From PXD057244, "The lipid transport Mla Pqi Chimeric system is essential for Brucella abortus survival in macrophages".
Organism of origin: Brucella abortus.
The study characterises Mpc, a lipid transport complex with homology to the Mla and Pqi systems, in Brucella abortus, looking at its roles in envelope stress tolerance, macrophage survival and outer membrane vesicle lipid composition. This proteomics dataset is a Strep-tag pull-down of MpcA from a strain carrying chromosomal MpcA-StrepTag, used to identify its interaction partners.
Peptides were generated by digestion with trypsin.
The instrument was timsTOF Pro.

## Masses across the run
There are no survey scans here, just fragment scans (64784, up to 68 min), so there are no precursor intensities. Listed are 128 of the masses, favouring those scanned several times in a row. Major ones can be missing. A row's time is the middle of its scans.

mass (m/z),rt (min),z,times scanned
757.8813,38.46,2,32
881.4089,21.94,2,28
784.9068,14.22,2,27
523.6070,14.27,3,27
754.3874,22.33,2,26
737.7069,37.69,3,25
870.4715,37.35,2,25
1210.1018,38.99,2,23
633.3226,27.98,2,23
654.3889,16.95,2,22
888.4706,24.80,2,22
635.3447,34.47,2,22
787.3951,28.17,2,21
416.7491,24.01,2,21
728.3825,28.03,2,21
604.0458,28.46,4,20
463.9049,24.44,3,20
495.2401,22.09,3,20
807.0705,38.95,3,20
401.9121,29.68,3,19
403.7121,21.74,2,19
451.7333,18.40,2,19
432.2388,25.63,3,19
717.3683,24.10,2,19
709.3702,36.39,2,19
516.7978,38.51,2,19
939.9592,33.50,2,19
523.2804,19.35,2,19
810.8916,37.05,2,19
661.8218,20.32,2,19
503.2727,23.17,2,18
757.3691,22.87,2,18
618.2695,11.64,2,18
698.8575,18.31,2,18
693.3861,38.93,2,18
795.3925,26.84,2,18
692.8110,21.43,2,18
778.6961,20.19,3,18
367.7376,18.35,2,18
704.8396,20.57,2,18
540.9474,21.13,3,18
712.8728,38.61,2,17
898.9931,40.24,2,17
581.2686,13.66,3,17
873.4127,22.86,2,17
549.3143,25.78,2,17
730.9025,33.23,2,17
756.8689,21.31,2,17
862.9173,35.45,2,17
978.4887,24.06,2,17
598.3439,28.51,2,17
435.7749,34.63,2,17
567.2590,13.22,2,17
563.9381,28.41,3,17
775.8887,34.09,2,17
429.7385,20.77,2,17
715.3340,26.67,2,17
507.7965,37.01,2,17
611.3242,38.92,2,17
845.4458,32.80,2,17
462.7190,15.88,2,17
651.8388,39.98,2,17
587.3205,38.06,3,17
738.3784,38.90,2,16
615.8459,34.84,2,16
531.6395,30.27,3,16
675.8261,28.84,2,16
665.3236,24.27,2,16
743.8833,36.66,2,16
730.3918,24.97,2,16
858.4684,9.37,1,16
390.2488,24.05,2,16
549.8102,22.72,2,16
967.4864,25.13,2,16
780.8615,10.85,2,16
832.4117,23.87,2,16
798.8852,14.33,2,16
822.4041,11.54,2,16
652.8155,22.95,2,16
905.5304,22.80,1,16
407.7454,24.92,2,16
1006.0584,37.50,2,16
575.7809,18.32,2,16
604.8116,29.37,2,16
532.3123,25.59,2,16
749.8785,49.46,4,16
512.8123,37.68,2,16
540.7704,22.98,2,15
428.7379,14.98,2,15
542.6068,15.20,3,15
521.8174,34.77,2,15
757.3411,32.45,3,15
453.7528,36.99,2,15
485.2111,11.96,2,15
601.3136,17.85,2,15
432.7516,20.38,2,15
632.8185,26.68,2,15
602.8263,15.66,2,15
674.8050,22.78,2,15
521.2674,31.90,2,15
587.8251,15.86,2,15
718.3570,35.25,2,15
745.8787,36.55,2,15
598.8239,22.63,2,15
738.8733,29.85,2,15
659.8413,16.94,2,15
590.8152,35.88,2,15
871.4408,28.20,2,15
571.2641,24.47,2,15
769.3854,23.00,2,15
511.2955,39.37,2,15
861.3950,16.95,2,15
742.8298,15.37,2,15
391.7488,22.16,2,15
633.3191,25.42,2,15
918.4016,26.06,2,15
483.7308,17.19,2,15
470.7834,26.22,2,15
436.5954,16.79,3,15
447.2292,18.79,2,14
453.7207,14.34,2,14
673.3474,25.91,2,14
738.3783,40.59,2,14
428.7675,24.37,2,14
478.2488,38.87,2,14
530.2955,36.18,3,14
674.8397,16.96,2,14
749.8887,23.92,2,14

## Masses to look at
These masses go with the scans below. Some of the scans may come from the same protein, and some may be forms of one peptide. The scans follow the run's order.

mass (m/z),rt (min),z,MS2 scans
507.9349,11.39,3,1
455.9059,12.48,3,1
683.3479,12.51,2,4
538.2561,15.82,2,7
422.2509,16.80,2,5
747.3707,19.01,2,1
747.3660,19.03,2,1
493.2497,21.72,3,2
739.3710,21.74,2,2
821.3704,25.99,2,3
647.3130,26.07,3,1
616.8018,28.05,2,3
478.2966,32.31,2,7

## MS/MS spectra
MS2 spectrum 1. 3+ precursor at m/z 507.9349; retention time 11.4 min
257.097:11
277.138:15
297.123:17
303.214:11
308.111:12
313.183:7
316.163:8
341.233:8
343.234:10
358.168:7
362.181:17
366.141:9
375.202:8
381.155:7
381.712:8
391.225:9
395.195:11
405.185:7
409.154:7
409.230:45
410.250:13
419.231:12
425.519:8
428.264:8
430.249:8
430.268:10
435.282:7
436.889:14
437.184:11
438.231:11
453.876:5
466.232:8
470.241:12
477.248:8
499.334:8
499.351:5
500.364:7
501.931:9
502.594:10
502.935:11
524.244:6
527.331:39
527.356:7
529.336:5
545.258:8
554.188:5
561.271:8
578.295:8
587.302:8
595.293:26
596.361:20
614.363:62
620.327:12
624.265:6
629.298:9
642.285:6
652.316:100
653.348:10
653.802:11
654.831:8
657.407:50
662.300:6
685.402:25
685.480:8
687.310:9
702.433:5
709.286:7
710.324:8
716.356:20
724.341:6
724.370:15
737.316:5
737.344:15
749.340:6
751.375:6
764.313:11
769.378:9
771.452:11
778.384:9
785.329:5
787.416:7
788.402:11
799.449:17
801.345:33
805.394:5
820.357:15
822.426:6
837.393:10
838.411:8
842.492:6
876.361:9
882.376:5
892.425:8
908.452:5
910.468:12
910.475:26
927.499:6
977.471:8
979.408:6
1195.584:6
Putative peptide: RIASVSANAGADPHR
How sure: 99%
Protein: PmbA (pmbA, Q579N4)
Marked peaks: {"409.230": "y(3)", "595.293": "y(5)", "652.316": "y(6)", "362.181": "y(7)^2+", "837.393": "y(8)", "341.233": "b(3)", "428.264": "b(4)", "527.331": "b(5)", "614.363": "b(6)", "685.402": "b(7)", "799.449": "b(8)", "927.499": "b(10)", "820.357": "y(8)-NH3", "977.471": "y(10)-H2O", "410.250": "b(4)-H2O", "596.361": "b(6)-H2O", "391.225": "b(8)-H2O^2+", "910.475": "b(10)-NH3", "499.334": "a(5)", "657.407": "a(7)", "771.452": "a(8)", "501.931": "parent-H2O^3+"}

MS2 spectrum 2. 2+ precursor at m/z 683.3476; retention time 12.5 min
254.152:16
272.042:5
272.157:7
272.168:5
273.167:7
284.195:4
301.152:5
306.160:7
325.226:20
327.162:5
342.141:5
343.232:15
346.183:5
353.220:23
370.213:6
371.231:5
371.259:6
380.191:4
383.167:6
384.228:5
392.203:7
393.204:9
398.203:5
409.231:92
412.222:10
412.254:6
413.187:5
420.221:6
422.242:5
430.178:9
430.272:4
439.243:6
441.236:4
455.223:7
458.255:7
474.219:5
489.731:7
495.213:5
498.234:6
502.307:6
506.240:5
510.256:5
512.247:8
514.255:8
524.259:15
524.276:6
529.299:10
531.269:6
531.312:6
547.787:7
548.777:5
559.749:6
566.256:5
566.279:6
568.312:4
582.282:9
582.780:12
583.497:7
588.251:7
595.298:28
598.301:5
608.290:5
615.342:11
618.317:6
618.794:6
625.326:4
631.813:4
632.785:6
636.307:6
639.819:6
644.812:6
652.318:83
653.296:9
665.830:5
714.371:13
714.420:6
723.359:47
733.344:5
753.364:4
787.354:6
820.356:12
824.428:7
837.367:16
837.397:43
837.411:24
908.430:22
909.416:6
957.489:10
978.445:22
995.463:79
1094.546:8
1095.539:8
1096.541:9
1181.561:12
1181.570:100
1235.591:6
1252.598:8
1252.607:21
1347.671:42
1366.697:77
Relative to scan 1, the neutral mass is about 156.10 Da lighter. The peaks in common include that scan's y(3), y(5), y(6) and y(8). Moved by the same mass: scan 1's b(4) to 272.157 (b(3) here), b(5) to 371.231 (b(4) here), b(6) to 458.255 (b(5) here), b(7) to 529.299 (b(6) here).
Putative peptide: IASVSANAGADPHR
How sure: 99%
Protein: PmbA (pmbA, Q579N4)
Marked peaks: {"409.231": "y(3)", "524.259": "y(4)", "595.298": "y(5)", "652.318": "y(6)", "723.359": "y(7)", "837.397": "y(8)", "908.430": "y(9)", "995.463": "y(10)", "498.234": "y(10)^2+", "1094.546": "y(11)", "1181.570": "y(12)", "1252.607": "y(13)", "272.157": "b(3)", "371.231": "b(4)", "458.255": "b(5)", "529.299": "b(6)", "714.371": "b(8)", "392.203": "y(3)-NH3", "506.240": "y(4)-H2O", "820.356": "y(8)-NH3", "978.445": "y(10)-NH3", "489.731": "y(10)-NH3^2+", "582.282": "y(12)-H2O^2+", "582.780": "y(12)-NH3^2+", "1235.591": "y(13)-NH3", "254.152": "b(3)-H2O", "353.220": "b(4)-H2O", "625.326": "b(7)-H2O", "824.428": "b(10)-H2O", "343.232": "a(4)"}

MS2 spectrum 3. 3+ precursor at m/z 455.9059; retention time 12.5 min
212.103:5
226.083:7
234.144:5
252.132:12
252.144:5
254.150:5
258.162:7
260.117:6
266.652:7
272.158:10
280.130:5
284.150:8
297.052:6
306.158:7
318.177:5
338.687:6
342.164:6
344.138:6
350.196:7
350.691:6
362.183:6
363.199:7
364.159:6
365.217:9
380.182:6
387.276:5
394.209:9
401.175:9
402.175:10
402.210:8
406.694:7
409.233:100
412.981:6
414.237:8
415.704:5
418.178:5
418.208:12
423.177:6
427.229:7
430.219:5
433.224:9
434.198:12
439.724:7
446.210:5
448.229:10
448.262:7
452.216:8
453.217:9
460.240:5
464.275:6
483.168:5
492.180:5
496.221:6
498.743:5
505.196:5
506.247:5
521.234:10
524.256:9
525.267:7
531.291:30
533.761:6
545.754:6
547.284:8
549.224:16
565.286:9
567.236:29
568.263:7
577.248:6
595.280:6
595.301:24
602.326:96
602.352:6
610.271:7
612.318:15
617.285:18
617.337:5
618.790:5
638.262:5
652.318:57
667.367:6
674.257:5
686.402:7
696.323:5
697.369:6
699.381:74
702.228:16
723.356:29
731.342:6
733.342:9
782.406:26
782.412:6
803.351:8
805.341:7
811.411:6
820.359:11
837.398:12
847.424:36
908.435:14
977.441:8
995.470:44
The same neutral mass as scan 2, at another charge and at about the same time. Shared peaks include that scan's y(3), y(4), y(5), y(6), y(7), y(8), y(9) and y(10).
Putative peptide: IASVSANAGADPHR
How sure: 90%
Protein: PmbA (pmbA, Q579N4)
Marked peaks: {"409.233": "y(3)", "524.256": "y(4)", "595.301": "y(5)", "652.318": "y(6)", "723.356": "y(7)", "362.183": "y(7)^2+", "837.398": "y(8)", "908.435": "y(9)", "995.470": "y(10)", "418.208": "y(13)^3+", "272.158": "b(3)", "506.247": "y(4)-H2O", "446.210": "y(9)-NH3^2+", "254.150": "b(3)-H2O"}

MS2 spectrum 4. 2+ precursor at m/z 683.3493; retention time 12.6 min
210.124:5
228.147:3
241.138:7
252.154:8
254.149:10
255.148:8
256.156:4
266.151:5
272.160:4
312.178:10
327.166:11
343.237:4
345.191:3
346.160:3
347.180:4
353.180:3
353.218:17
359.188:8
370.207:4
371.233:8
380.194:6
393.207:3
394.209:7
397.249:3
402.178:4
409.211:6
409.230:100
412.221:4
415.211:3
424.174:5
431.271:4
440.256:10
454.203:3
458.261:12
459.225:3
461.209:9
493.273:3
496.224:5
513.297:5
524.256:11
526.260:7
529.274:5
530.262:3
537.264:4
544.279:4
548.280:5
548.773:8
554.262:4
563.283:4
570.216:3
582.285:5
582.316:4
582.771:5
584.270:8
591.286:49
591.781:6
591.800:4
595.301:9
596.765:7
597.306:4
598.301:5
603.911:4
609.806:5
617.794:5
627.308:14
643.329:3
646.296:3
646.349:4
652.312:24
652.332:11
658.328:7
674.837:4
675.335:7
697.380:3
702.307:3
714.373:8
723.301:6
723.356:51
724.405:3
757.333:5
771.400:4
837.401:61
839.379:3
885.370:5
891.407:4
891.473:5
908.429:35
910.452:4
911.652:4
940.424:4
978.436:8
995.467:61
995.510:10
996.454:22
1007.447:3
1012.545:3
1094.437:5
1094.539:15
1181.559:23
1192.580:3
Same precursor as scan 2 and at about the same time. The peaks in common include that scan's y(5), y(6), y(7), y(8), y(9), y(10), y(11) and y(12).
Putative peptide: IASVSANAGADPHR
How sure: 99%
Protein: PmbA (pmbA, Q579N4)
Marked peaks: {"312.178": "y(2)", "409.230": "y(3)", "524.256": "y(4)", "595.301": "y(5)", "652.312": "y(6)", "723.356": "y(7)", "837.401": "y(8)", "908.429": "y(9)", "995.467": "y(10)", "1094.539": "y(11)", "1181.559": "y(12)", "591.286": "y(12)^2+", "272.160": "b(3)", "371.233": "b(4)", "458.261": "b(5)", "643.329": "b(7)", "714.373": "b(8)", "771.400": "b(9)", "353.180": "y(7)-H2O^2+", "891.407": "y(9)-NH3", "978.436": "y(10)-NH3", "582.285": "y(12)-H2O^2+", "582.771": "y(12)-NH3^2+", "617.794": "y(13)-H2O^2+", "254.149": "b(3)-H2O", "353.218": "b(4)-H2O", "440.256": "b(5)-H2O", "940.424": "b(11)-NH3", "674.837": "parent-NH3^2+", "675.335": "parent-NH3^2+ 13C"}

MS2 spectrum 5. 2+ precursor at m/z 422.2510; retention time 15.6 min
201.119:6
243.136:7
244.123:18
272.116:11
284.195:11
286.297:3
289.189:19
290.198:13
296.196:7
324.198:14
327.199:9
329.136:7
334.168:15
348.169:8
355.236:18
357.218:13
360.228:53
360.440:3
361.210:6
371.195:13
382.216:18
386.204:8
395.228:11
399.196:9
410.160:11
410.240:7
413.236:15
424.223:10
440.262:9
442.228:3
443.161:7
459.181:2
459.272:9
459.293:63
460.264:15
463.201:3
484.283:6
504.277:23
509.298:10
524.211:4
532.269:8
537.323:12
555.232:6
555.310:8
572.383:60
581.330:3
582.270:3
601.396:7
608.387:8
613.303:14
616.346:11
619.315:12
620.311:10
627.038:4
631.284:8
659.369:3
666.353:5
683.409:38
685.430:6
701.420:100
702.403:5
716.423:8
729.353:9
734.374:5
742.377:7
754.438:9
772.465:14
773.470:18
Putative peptide: AAELVAAAK
How sure: 99%
Protein: PmbA (pmbA, Q579N4)
Marked peaks: {"289.189": "y(3)", "360.228": "y(4)", "459.293": "y(5)", "572.383": "y(6)", "701.420": "y(7)", "772.465": "y(8)", "484.283": "b(5)", "555.310": "b(6)", "201.119": "y(2)-NH3", "683.409": "y(7)-H2O", "754.438": "y(8)-H2O", "243.136": "internal EL", "355.236": "internal LVAA"}

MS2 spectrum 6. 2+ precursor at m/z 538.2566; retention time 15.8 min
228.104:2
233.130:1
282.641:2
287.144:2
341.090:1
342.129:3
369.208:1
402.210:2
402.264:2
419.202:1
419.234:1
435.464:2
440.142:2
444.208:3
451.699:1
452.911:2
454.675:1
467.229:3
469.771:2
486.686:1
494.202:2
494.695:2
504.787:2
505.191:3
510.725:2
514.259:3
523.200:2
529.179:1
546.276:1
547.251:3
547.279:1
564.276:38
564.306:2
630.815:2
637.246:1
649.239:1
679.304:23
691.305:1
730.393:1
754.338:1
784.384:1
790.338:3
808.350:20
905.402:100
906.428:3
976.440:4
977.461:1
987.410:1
Putative peptide: VAPEDPYER
How sure: 99%
Protein: PmbA (pmbA, Q579N4)
Marked peaks: {"467.229": "y(3)", "564.276": "y(4)", "282.641": "y(4)^2+", "679.304": "y(5)", "808.350": "y(6)", "905.402": "y(7)", "976.440": "y(8)", "546.276": "y(4)-H2O", "547.251": "y(4)-NH3", "790.338": "y(6)-H2O", "754.338": "b(7)-H2O", "342.129": "internal PED", "505.191": "internal EDPY"}

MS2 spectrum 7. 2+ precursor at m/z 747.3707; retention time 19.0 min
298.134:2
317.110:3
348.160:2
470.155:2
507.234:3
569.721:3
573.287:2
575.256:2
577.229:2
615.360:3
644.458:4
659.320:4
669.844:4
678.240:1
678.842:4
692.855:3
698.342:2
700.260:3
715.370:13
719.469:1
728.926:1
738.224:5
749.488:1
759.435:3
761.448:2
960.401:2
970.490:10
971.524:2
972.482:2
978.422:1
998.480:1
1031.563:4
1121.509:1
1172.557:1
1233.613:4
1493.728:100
Putative peptide: M(+15.99)ISDNSADKLVER
How sure: 90%
Protein: PmbA (pmbA, Q579N4)
Marked peaks: {"759.435": "y(6)", "1031.563": "y(9)", "1233.613": "y(11)", "348.160": "b(3)", "577.229": "b(5)", "978.422": "b(9)", "960.401": "b(9)-H2O", "1172.557": "b(11)-H2O", "715.370": "parent-CH4SO^2+", "1493.728": "parent"}

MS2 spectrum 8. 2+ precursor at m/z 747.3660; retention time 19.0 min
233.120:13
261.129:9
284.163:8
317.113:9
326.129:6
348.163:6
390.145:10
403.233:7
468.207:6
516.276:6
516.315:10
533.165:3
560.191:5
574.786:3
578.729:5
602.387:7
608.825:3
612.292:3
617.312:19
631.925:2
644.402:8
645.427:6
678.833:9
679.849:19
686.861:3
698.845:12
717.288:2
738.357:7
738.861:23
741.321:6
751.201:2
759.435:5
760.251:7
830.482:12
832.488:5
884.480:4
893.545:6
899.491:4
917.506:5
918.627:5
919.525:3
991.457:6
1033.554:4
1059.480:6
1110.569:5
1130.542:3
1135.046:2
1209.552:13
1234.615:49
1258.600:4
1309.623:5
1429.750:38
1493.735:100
Putative peptide: M(+15.99)ISDNSADKLVER
How sure: 99%
Protein: PmbA (pmbA, Q579N4)
Marked peaks: {"403.233": "y(3)", "516.315": "y(4)", "644.402": "y(5)", "759.435": "y(6)", "830.482": "y(7)", "917.506": "y(8)", "516.276": "y(9)^2+", "617.312": "y(11)^2+", "261.129": "b(2)", "348.163": "b(3)", "899.491": "y(8)-H2O", "284.163": "b(3)-CH4SO", "717.288": "b(7)-H2O", "738.357": "parent-H2O^2+", "738.861": "parent-NH3^2+", "1493.735": "parent", "317.113": "internal SDN"}

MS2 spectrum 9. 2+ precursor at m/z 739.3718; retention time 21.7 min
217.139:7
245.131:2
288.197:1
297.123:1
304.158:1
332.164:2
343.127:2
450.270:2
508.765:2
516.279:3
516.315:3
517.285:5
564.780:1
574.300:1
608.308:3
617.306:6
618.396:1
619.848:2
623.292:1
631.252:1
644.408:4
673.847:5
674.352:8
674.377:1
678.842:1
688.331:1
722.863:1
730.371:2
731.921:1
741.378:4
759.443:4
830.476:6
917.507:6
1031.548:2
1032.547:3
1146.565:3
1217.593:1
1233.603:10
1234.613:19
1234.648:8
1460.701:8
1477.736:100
Against scan 8, the neutral mass is about 15.99 Da lighter. The peaks in common include that scan's y(4), y(5), y(6), y(7), y(8), y(9)^2+ and y(11)^2+.
Putative peptide: MISDNSADKLVER
How sure: 99%
Protein: PmbA (pmbA, Q579N4)
Marked peaks: {"304.158": "y(2)", "516.315": "y(4)", "644.408": "y(5)", "759.443": "y(6)", "830.476": "y(7)", "917.507": "y(8)", "1031.548": "y(9)", "516.279": "y(9)^2+", "1146.565": "y(10)", "1233.603": "y(11)", "617.306": "y(11)^2+", "673.847": "y(12)^2+", "245.131": "b(2)", "332.164": "b(3)", "564.780": "y(10)-H2O^2+", "608.308": "y(11)-H2O^2+", "217.139": "a(2)", "730.371": "parent-H2O^2+", "1477.736": "parent"}

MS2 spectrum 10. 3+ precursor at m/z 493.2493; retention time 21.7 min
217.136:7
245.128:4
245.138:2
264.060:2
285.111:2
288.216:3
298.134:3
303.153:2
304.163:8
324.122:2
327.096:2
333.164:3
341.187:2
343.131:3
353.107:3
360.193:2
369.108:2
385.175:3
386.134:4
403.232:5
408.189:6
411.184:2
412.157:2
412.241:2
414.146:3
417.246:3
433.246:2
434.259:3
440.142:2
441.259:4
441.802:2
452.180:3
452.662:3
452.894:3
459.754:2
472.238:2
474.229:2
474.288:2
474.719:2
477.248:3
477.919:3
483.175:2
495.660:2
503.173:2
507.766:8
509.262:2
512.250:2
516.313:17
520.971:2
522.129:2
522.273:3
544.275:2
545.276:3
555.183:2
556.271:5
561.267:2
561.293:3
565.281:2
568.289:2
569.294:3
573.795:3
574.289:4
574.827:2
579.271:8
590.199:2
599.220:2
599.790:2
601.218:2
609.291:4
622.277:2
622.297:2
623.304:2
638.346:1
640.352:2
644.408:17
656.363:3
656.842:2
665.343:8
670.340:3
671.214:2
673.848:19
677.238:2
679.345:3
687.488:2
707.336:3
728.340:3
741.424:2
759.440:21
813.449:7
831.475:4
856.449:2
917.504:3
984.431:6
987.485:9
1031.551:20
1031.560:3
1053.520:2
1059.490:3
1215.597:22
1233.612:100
The same neutral mass as scan 9, in a different charge state and at about the same time. Shared peaks include that scan's y(2), y(4), y(5), y(6), y(8), y(9), y(11) and y(12)^2+.
Putative peptide: MISDNSADKLVER
How sure: 99%
Protein: PmbA (pmbA, Q579N4)
Marked peaks: {"304.163": "y(2)", "403.232": "y(3)", "516.313": "y(4)", "644.408": "y(5)", "759.440": "y(6)", "917.504": "y(8)", "1031.551": "y(9)", "573.795": "y(10)^2+", "1233.612": "y(11)", "673.848": "y(12)^2+", "245.128": "b(2)", "741.424": "y(6)-H2O", "813.449": "y(7)-NH3", "507.766": "y(9)-NH3^2+", "565.281": "y(10)-NH3^2+", "1215.597": "y(11)-H2O", "665.343": "y(12)-NH3^2+", "579.271": "b(11)-NH3^2+", "217.136": "a(2)"}

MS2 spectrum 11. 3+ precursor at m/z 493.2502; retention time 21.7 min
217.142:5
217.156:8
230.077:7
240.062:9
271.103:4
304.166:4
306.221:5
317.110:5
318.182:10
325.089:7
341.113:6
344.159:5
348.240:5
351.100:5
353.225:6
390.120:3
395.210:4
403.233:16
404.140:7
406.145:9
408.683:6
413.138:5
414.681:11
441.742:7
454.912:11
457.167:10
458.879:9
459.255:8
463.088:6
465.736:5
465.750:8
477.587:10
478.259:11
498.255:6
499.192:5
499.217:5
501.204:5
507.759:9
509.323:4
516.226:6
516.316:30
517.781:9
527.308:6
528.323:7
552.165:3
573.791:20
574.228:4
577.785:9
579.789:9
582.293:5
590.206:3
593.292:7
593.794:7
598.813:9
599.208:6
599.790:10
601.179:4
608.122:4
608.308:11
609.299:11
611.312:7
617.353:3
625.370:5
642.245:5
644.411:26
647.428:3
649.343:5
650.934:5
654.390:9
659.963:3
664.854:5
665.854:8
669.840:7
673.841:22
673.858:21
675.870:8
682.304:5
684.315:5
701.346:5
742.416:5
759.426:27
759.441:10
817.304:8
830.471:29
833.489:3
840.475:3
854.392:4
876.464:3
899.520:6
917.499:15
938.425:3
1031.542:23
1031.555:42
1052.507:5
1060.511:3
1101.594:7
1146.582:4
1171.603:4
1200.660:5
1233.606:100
The same neutral mass as scan 9, at another charge and at about the same time. Shared peaks include that scan's y(5), y(6), y(7), y(8), y(9), y(10), y(11) and y(12)^2+.
Putative peptide: MISDNSADKLVER
How sure: 99%
Protein: PmbA (pmbA, Q579N4)
Marked peaks: {"304.166": "y(2)", "403.233": "y(3)", "516.316": "y(4)", "644.411": "y(5)", "759.441": "y(6)", "830.471": "y(7)", "917.499": "y(8)", "459.255": "y(8)^2+", "1031.542": "y(9)", "1146.582": "y(10)", "573.791": "y(10)^2+", "1233.606": "y(11)", "673.841": "y(12)^2+", "742.416": "y(6)-NH3", "507.759": "y(9)-NH3^2+", "608.308": "y(11)-H2O^2+", "664.854": "y(12)-H2O^2+", "817.304": "b(8)-NH3", "317.110": "internal SDN", "404.140": "internal SDNS"}

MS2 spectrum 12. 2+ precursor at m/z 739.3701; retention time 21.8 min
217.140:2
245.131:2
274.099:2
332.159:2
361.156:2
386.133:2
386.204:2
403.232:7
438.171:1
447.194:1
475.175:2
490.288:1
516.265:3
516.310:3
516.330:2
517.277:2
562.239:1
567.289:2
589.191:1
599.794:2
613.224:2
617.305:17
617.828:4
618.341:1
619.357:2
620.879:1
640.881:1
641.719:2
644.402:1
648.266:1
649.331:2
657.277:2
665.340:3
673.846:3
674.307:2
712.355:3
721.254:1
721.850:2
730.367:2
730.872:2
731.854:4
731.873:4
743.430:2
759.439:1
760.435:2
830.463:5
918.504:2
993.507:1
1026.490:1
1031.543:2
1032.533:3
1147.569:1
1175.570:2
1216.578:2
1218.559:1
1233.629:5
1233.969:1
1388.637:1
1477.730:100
The same neutral mass as scan 10, in a different charge state and at about the same time. The peaks in common include scan 10's b(2), y(3), y(4), y(5), y(6), y(9), y(11) and y(12)^2+.
Putative peptide: MISDNSADKLVER
How sure: 99%
Protein: PmbA (pmbA, Q579N4)
Marked peaks: {"403.232": "y(3)", "516.310": "y(4)", "644.402": "y(5)", "759.439": "y(6)", "830.463": "y(7)", "1031.543": "y(9)", "1233.629": "y(11)", "617.305": "y(11)^2+", "673.846": "y(12)^2+", "245.131": "b(2)", "332.159": "b(3)", "447.194": "b(4)", "648.266": "b(6)", "386.204": "y(3)-NH3", "1216.578": "y(11)-NH3", "665.340": "y(12)-NH3^2+", "217.140": "a(2)", "730.367": "parent-H2O^2+", "1477.730": "parent", "730.872": "parent-H2O^2+ 13C"}

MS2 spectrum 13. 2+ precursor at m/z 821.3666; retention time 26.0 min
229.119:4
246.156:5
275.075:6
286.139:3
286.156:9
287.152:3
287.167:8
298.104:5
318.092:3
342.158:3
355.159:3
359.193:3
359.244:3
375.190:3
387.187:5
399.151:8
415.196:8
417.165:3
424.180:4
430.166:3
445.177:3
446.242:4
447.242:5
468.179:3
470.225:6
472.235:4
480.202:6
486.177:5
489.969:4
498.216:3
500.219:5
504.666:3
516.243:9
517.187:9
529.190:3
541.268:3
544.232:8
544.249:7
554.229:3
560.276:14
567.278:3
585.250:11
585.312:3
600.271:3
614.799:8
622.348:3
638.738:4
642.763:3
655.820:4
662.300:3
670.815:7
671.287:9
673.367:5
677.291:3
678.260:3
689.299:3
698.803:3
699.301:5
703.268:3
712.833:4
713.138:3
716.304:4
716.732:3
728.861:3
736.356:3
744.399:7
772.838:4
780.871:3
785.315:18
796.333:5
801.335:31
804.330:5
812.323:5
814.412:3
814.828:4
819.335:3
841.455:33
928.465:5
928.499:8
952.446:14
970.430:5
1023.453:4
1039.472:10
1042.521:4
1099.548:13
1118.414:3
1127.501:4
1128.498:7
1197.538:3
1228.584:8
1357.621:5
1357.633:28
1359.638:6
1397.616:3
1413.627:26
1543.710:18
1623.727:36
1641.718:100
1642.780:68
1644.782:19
Putative peptide: VEGTESSESDDFALR
How sure: 90%
Protein: PmbA (pmbA, Q579N4)
Marked peaks: {"359.244": "y(3)", "736.356": "y(6)", "952.446": "y(8)", "1039.472": "y(9)", "1413.627": "y(13)", "229.119": "b(2)", "286.139": "b(3)", "387.187": "b(4)", "819.335": "b(8)", "698.803": "y(13)-NH3^2+", "498.216": "b(5)-H2O", "585.250": "b(6)-H2O", "801.335": "b(8)-H2O", "1118.414": "b(11)-H2O", "359.193": "a(4)", "1641.718": "parent"}
Probably mixed in: VWEEGNSPALNAEAR (2+, m/z 821.90): y(2) 246.156, b(2) 286.156, b(3) 415.196, y(5) 560.276, y(6) 673.367, y(7) 744.399, y(8) 841.455, b(9) 970.430, y(11) 1099.548, y(13) 1357.633, y(14) 1543.710

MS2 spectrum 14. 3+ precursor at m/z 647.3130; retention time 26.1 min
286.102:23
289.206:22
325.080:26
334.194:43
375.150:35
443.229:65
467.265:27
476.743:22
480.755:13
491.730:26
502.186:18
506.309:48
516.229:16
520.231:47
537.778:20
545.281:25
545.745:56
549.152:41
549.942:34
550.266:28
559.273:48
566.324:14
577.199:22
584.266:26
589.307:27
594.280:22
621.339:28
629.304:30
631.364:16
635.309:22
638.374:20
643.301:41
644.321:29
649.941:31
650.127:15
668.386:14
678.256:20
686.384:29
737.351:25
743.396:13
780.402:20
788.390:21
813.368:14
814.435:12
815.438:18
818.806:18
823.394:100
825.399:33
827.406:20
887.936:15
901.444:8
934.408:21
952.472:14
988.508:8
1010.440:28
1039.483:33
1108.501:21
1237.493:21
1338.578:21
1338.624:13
Putative peptide: LGKVEGTESSESDDFALR
How sure: 90%
Protein: PmbA (pmbA, Q579N4)
Marked peaks: {"506.309": "y(4)", "621.339": "y(5)", "823.394": "y(7)", "1039.483": "y(9)", "520.231": "y(9)^2+", "814.435": "b(8)", "988.508": "b(10)", "559.273": "b(11)^2+", "1108.501": "y(10)-H2O", "1338.578": "y(12)-H2O", "566.324": "b(6)-H2O", "334.194": "b(7)-H2O^2+", "550.266": "b(11)-H2O^2+", "594.280": "b(12)-NH3^2+", "375.150": "internal GTES"}

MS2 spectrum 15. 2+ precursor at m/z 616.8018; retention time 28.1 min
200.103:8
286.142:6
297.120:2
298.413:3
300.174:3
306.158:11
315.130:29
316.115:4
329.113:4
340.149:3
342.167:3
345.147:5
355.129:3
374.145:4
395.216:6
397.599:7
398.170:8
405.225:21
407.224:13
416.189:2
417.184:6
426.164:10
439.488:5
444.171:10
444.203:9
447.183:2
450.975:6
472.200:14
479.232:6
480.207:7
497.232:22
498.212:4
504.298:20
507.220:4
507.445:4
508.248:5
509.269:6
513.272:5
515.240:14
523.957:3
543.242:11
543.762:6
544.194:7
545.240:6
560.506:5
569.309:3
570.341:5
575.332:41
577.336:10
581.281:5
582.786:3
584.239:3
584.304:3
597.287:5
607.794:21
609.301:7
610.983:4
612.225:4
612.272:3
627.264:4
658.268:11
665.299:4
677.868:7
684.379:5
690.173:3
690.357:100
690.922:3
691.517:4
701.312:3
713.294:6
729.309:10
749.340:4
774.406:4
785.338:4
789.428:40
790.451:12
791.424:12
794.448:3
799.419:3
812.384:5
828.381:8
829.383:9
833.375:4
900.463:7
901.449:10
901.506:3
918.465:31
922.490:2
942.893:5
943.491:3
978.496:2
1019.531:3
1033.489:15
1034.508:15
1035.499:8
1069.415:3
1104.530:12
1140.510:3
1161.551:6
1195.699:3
Putative peptide: AGADEVDAVVMR
How sure: 99%
Protein: PmbA (pmbA, Q579N4)
Marked peaks: {"306.158": "y(2)", "405.225": "y(3)", "504.298": "y(4)", "575.332": "y(5)", "690.357": "y(6)", "789.428": "y(7)", "395.216": "y(7)^2+", "918.465": "y(8)", "1033.489": "y(9)", "1104.530": "y(10)", "1161.551": "y(11)", "581.281": "y(11)^2+", "200.103": "b(3)", "315.130": "b(4)", "444.171": "b(5)", "543.242": "b(6)", "658.268": "b(7)", "729.309": "b(8)", "828.381": "b(9)", "900.463": "y(8)-H2O", "901.449": "y(8)-NH3", "508.248": "y(9)-H2O^2+", "543.762": "y(10)-H2O^2+", "297.120": "b(4)-H2O", "426.164": "b(5)-H2O", "701.312": "a(8)", "607.794": "parent-H2O^2+", "286.142": "internal VDA", "316.115": "internal ADE", "829.383": "b(9) 13C"}

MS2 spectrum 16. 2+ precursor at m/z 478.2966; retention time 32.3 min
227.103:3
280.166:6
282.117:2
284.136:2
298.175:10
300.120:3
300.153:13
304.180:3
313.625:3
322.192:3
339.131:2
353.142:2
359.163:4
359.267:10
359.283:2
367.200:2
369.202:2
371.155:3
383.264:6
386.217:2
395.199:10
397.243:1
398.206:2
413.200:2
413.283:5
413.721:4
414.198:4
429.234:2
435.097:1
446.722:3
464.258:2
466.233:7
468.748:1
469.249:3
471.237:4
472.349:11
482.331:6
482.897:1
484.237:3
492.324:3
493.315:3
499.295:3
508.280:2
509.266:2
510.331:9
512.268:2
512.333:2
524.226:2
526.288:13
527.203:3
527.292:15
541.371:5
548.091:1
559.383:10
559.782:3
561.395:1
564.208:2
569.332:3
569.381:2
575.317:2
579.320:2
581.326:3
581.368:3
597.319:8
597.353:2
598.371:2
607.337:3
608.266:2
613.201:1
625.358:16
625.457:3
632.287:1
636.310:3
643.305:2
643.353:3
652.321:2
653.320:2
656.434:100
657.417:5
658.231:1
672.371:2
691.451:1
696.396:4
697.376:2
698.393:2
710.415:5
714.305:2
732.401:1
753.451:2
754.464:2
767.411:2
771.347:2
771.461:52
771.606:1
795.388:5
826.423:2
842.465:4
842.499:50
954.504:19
Putative peptide: LADPSLLVK
How sure: 99%
Protein: PmbA (pmbA, Q579N4)
Marked peaks: {"359.267": "y(3)", "472.349": "y(4)", "559.383": "y(5)", "656.434": "y(6)", "771.461": "y(7)", "842.499": "y(8)", "300.153": "b(3)", "484.237": "b(5)", "597.319": "b(6)", "710.415": "b(7)", "541.371": "y(5)-H2O", "753.451": "y(7)-H2O", "466.233": "b(5)-H2O", "579.320": "b(6)-H2O", "569.332": "a(6)", "280.166": "internal PSL-H2O", "298.175": "internal PSL", "300.120": "internal DPS", "371.155": "internal ADPS", "510.331": "internal PSLLV"}

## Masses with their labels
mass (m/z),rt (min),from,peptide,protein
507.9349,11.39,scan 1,RIASVSANAGADPHR,pmbA
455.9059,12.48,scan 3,IASVSANAGADPHR,pmbA
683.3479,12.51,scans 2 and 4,IASVSANAGADPHR,pmbA
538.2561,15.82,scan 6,VAPEDPYER,pmbA
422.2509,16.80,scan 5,AAELVAAAK,pmbA
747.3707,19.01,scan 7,M(+15.99)ISDNSADKLVER,pmbA
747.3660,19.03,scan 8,M(+15.99)ISDNSADKLVER,pmbA
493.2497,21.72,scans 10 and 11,MISDNSADKLVER,pmbA
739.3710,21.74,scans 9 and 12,MISDNSADKLVER,pmbA
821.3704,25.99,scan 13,VEGTESSESDDFALR,pmbA
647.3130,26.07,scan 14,LGKVEGTESSESDDFALR,pmbA
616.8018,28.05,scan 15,AGADEVDAVVMR,pmbA
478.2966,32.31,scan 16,LADPSLLVK,pmbA

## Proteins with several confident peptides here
- Scans 1, 2, 3, 4, 5, 6, 7, 8, 9, 10, 11, 12, 13, 14, 15 and 16: 9 peptides of PmbA (pmbA, Q579N4). These scans cover residues 1-22, 24-35, 45-62, 68-82 and 93-110 of its 447 residues.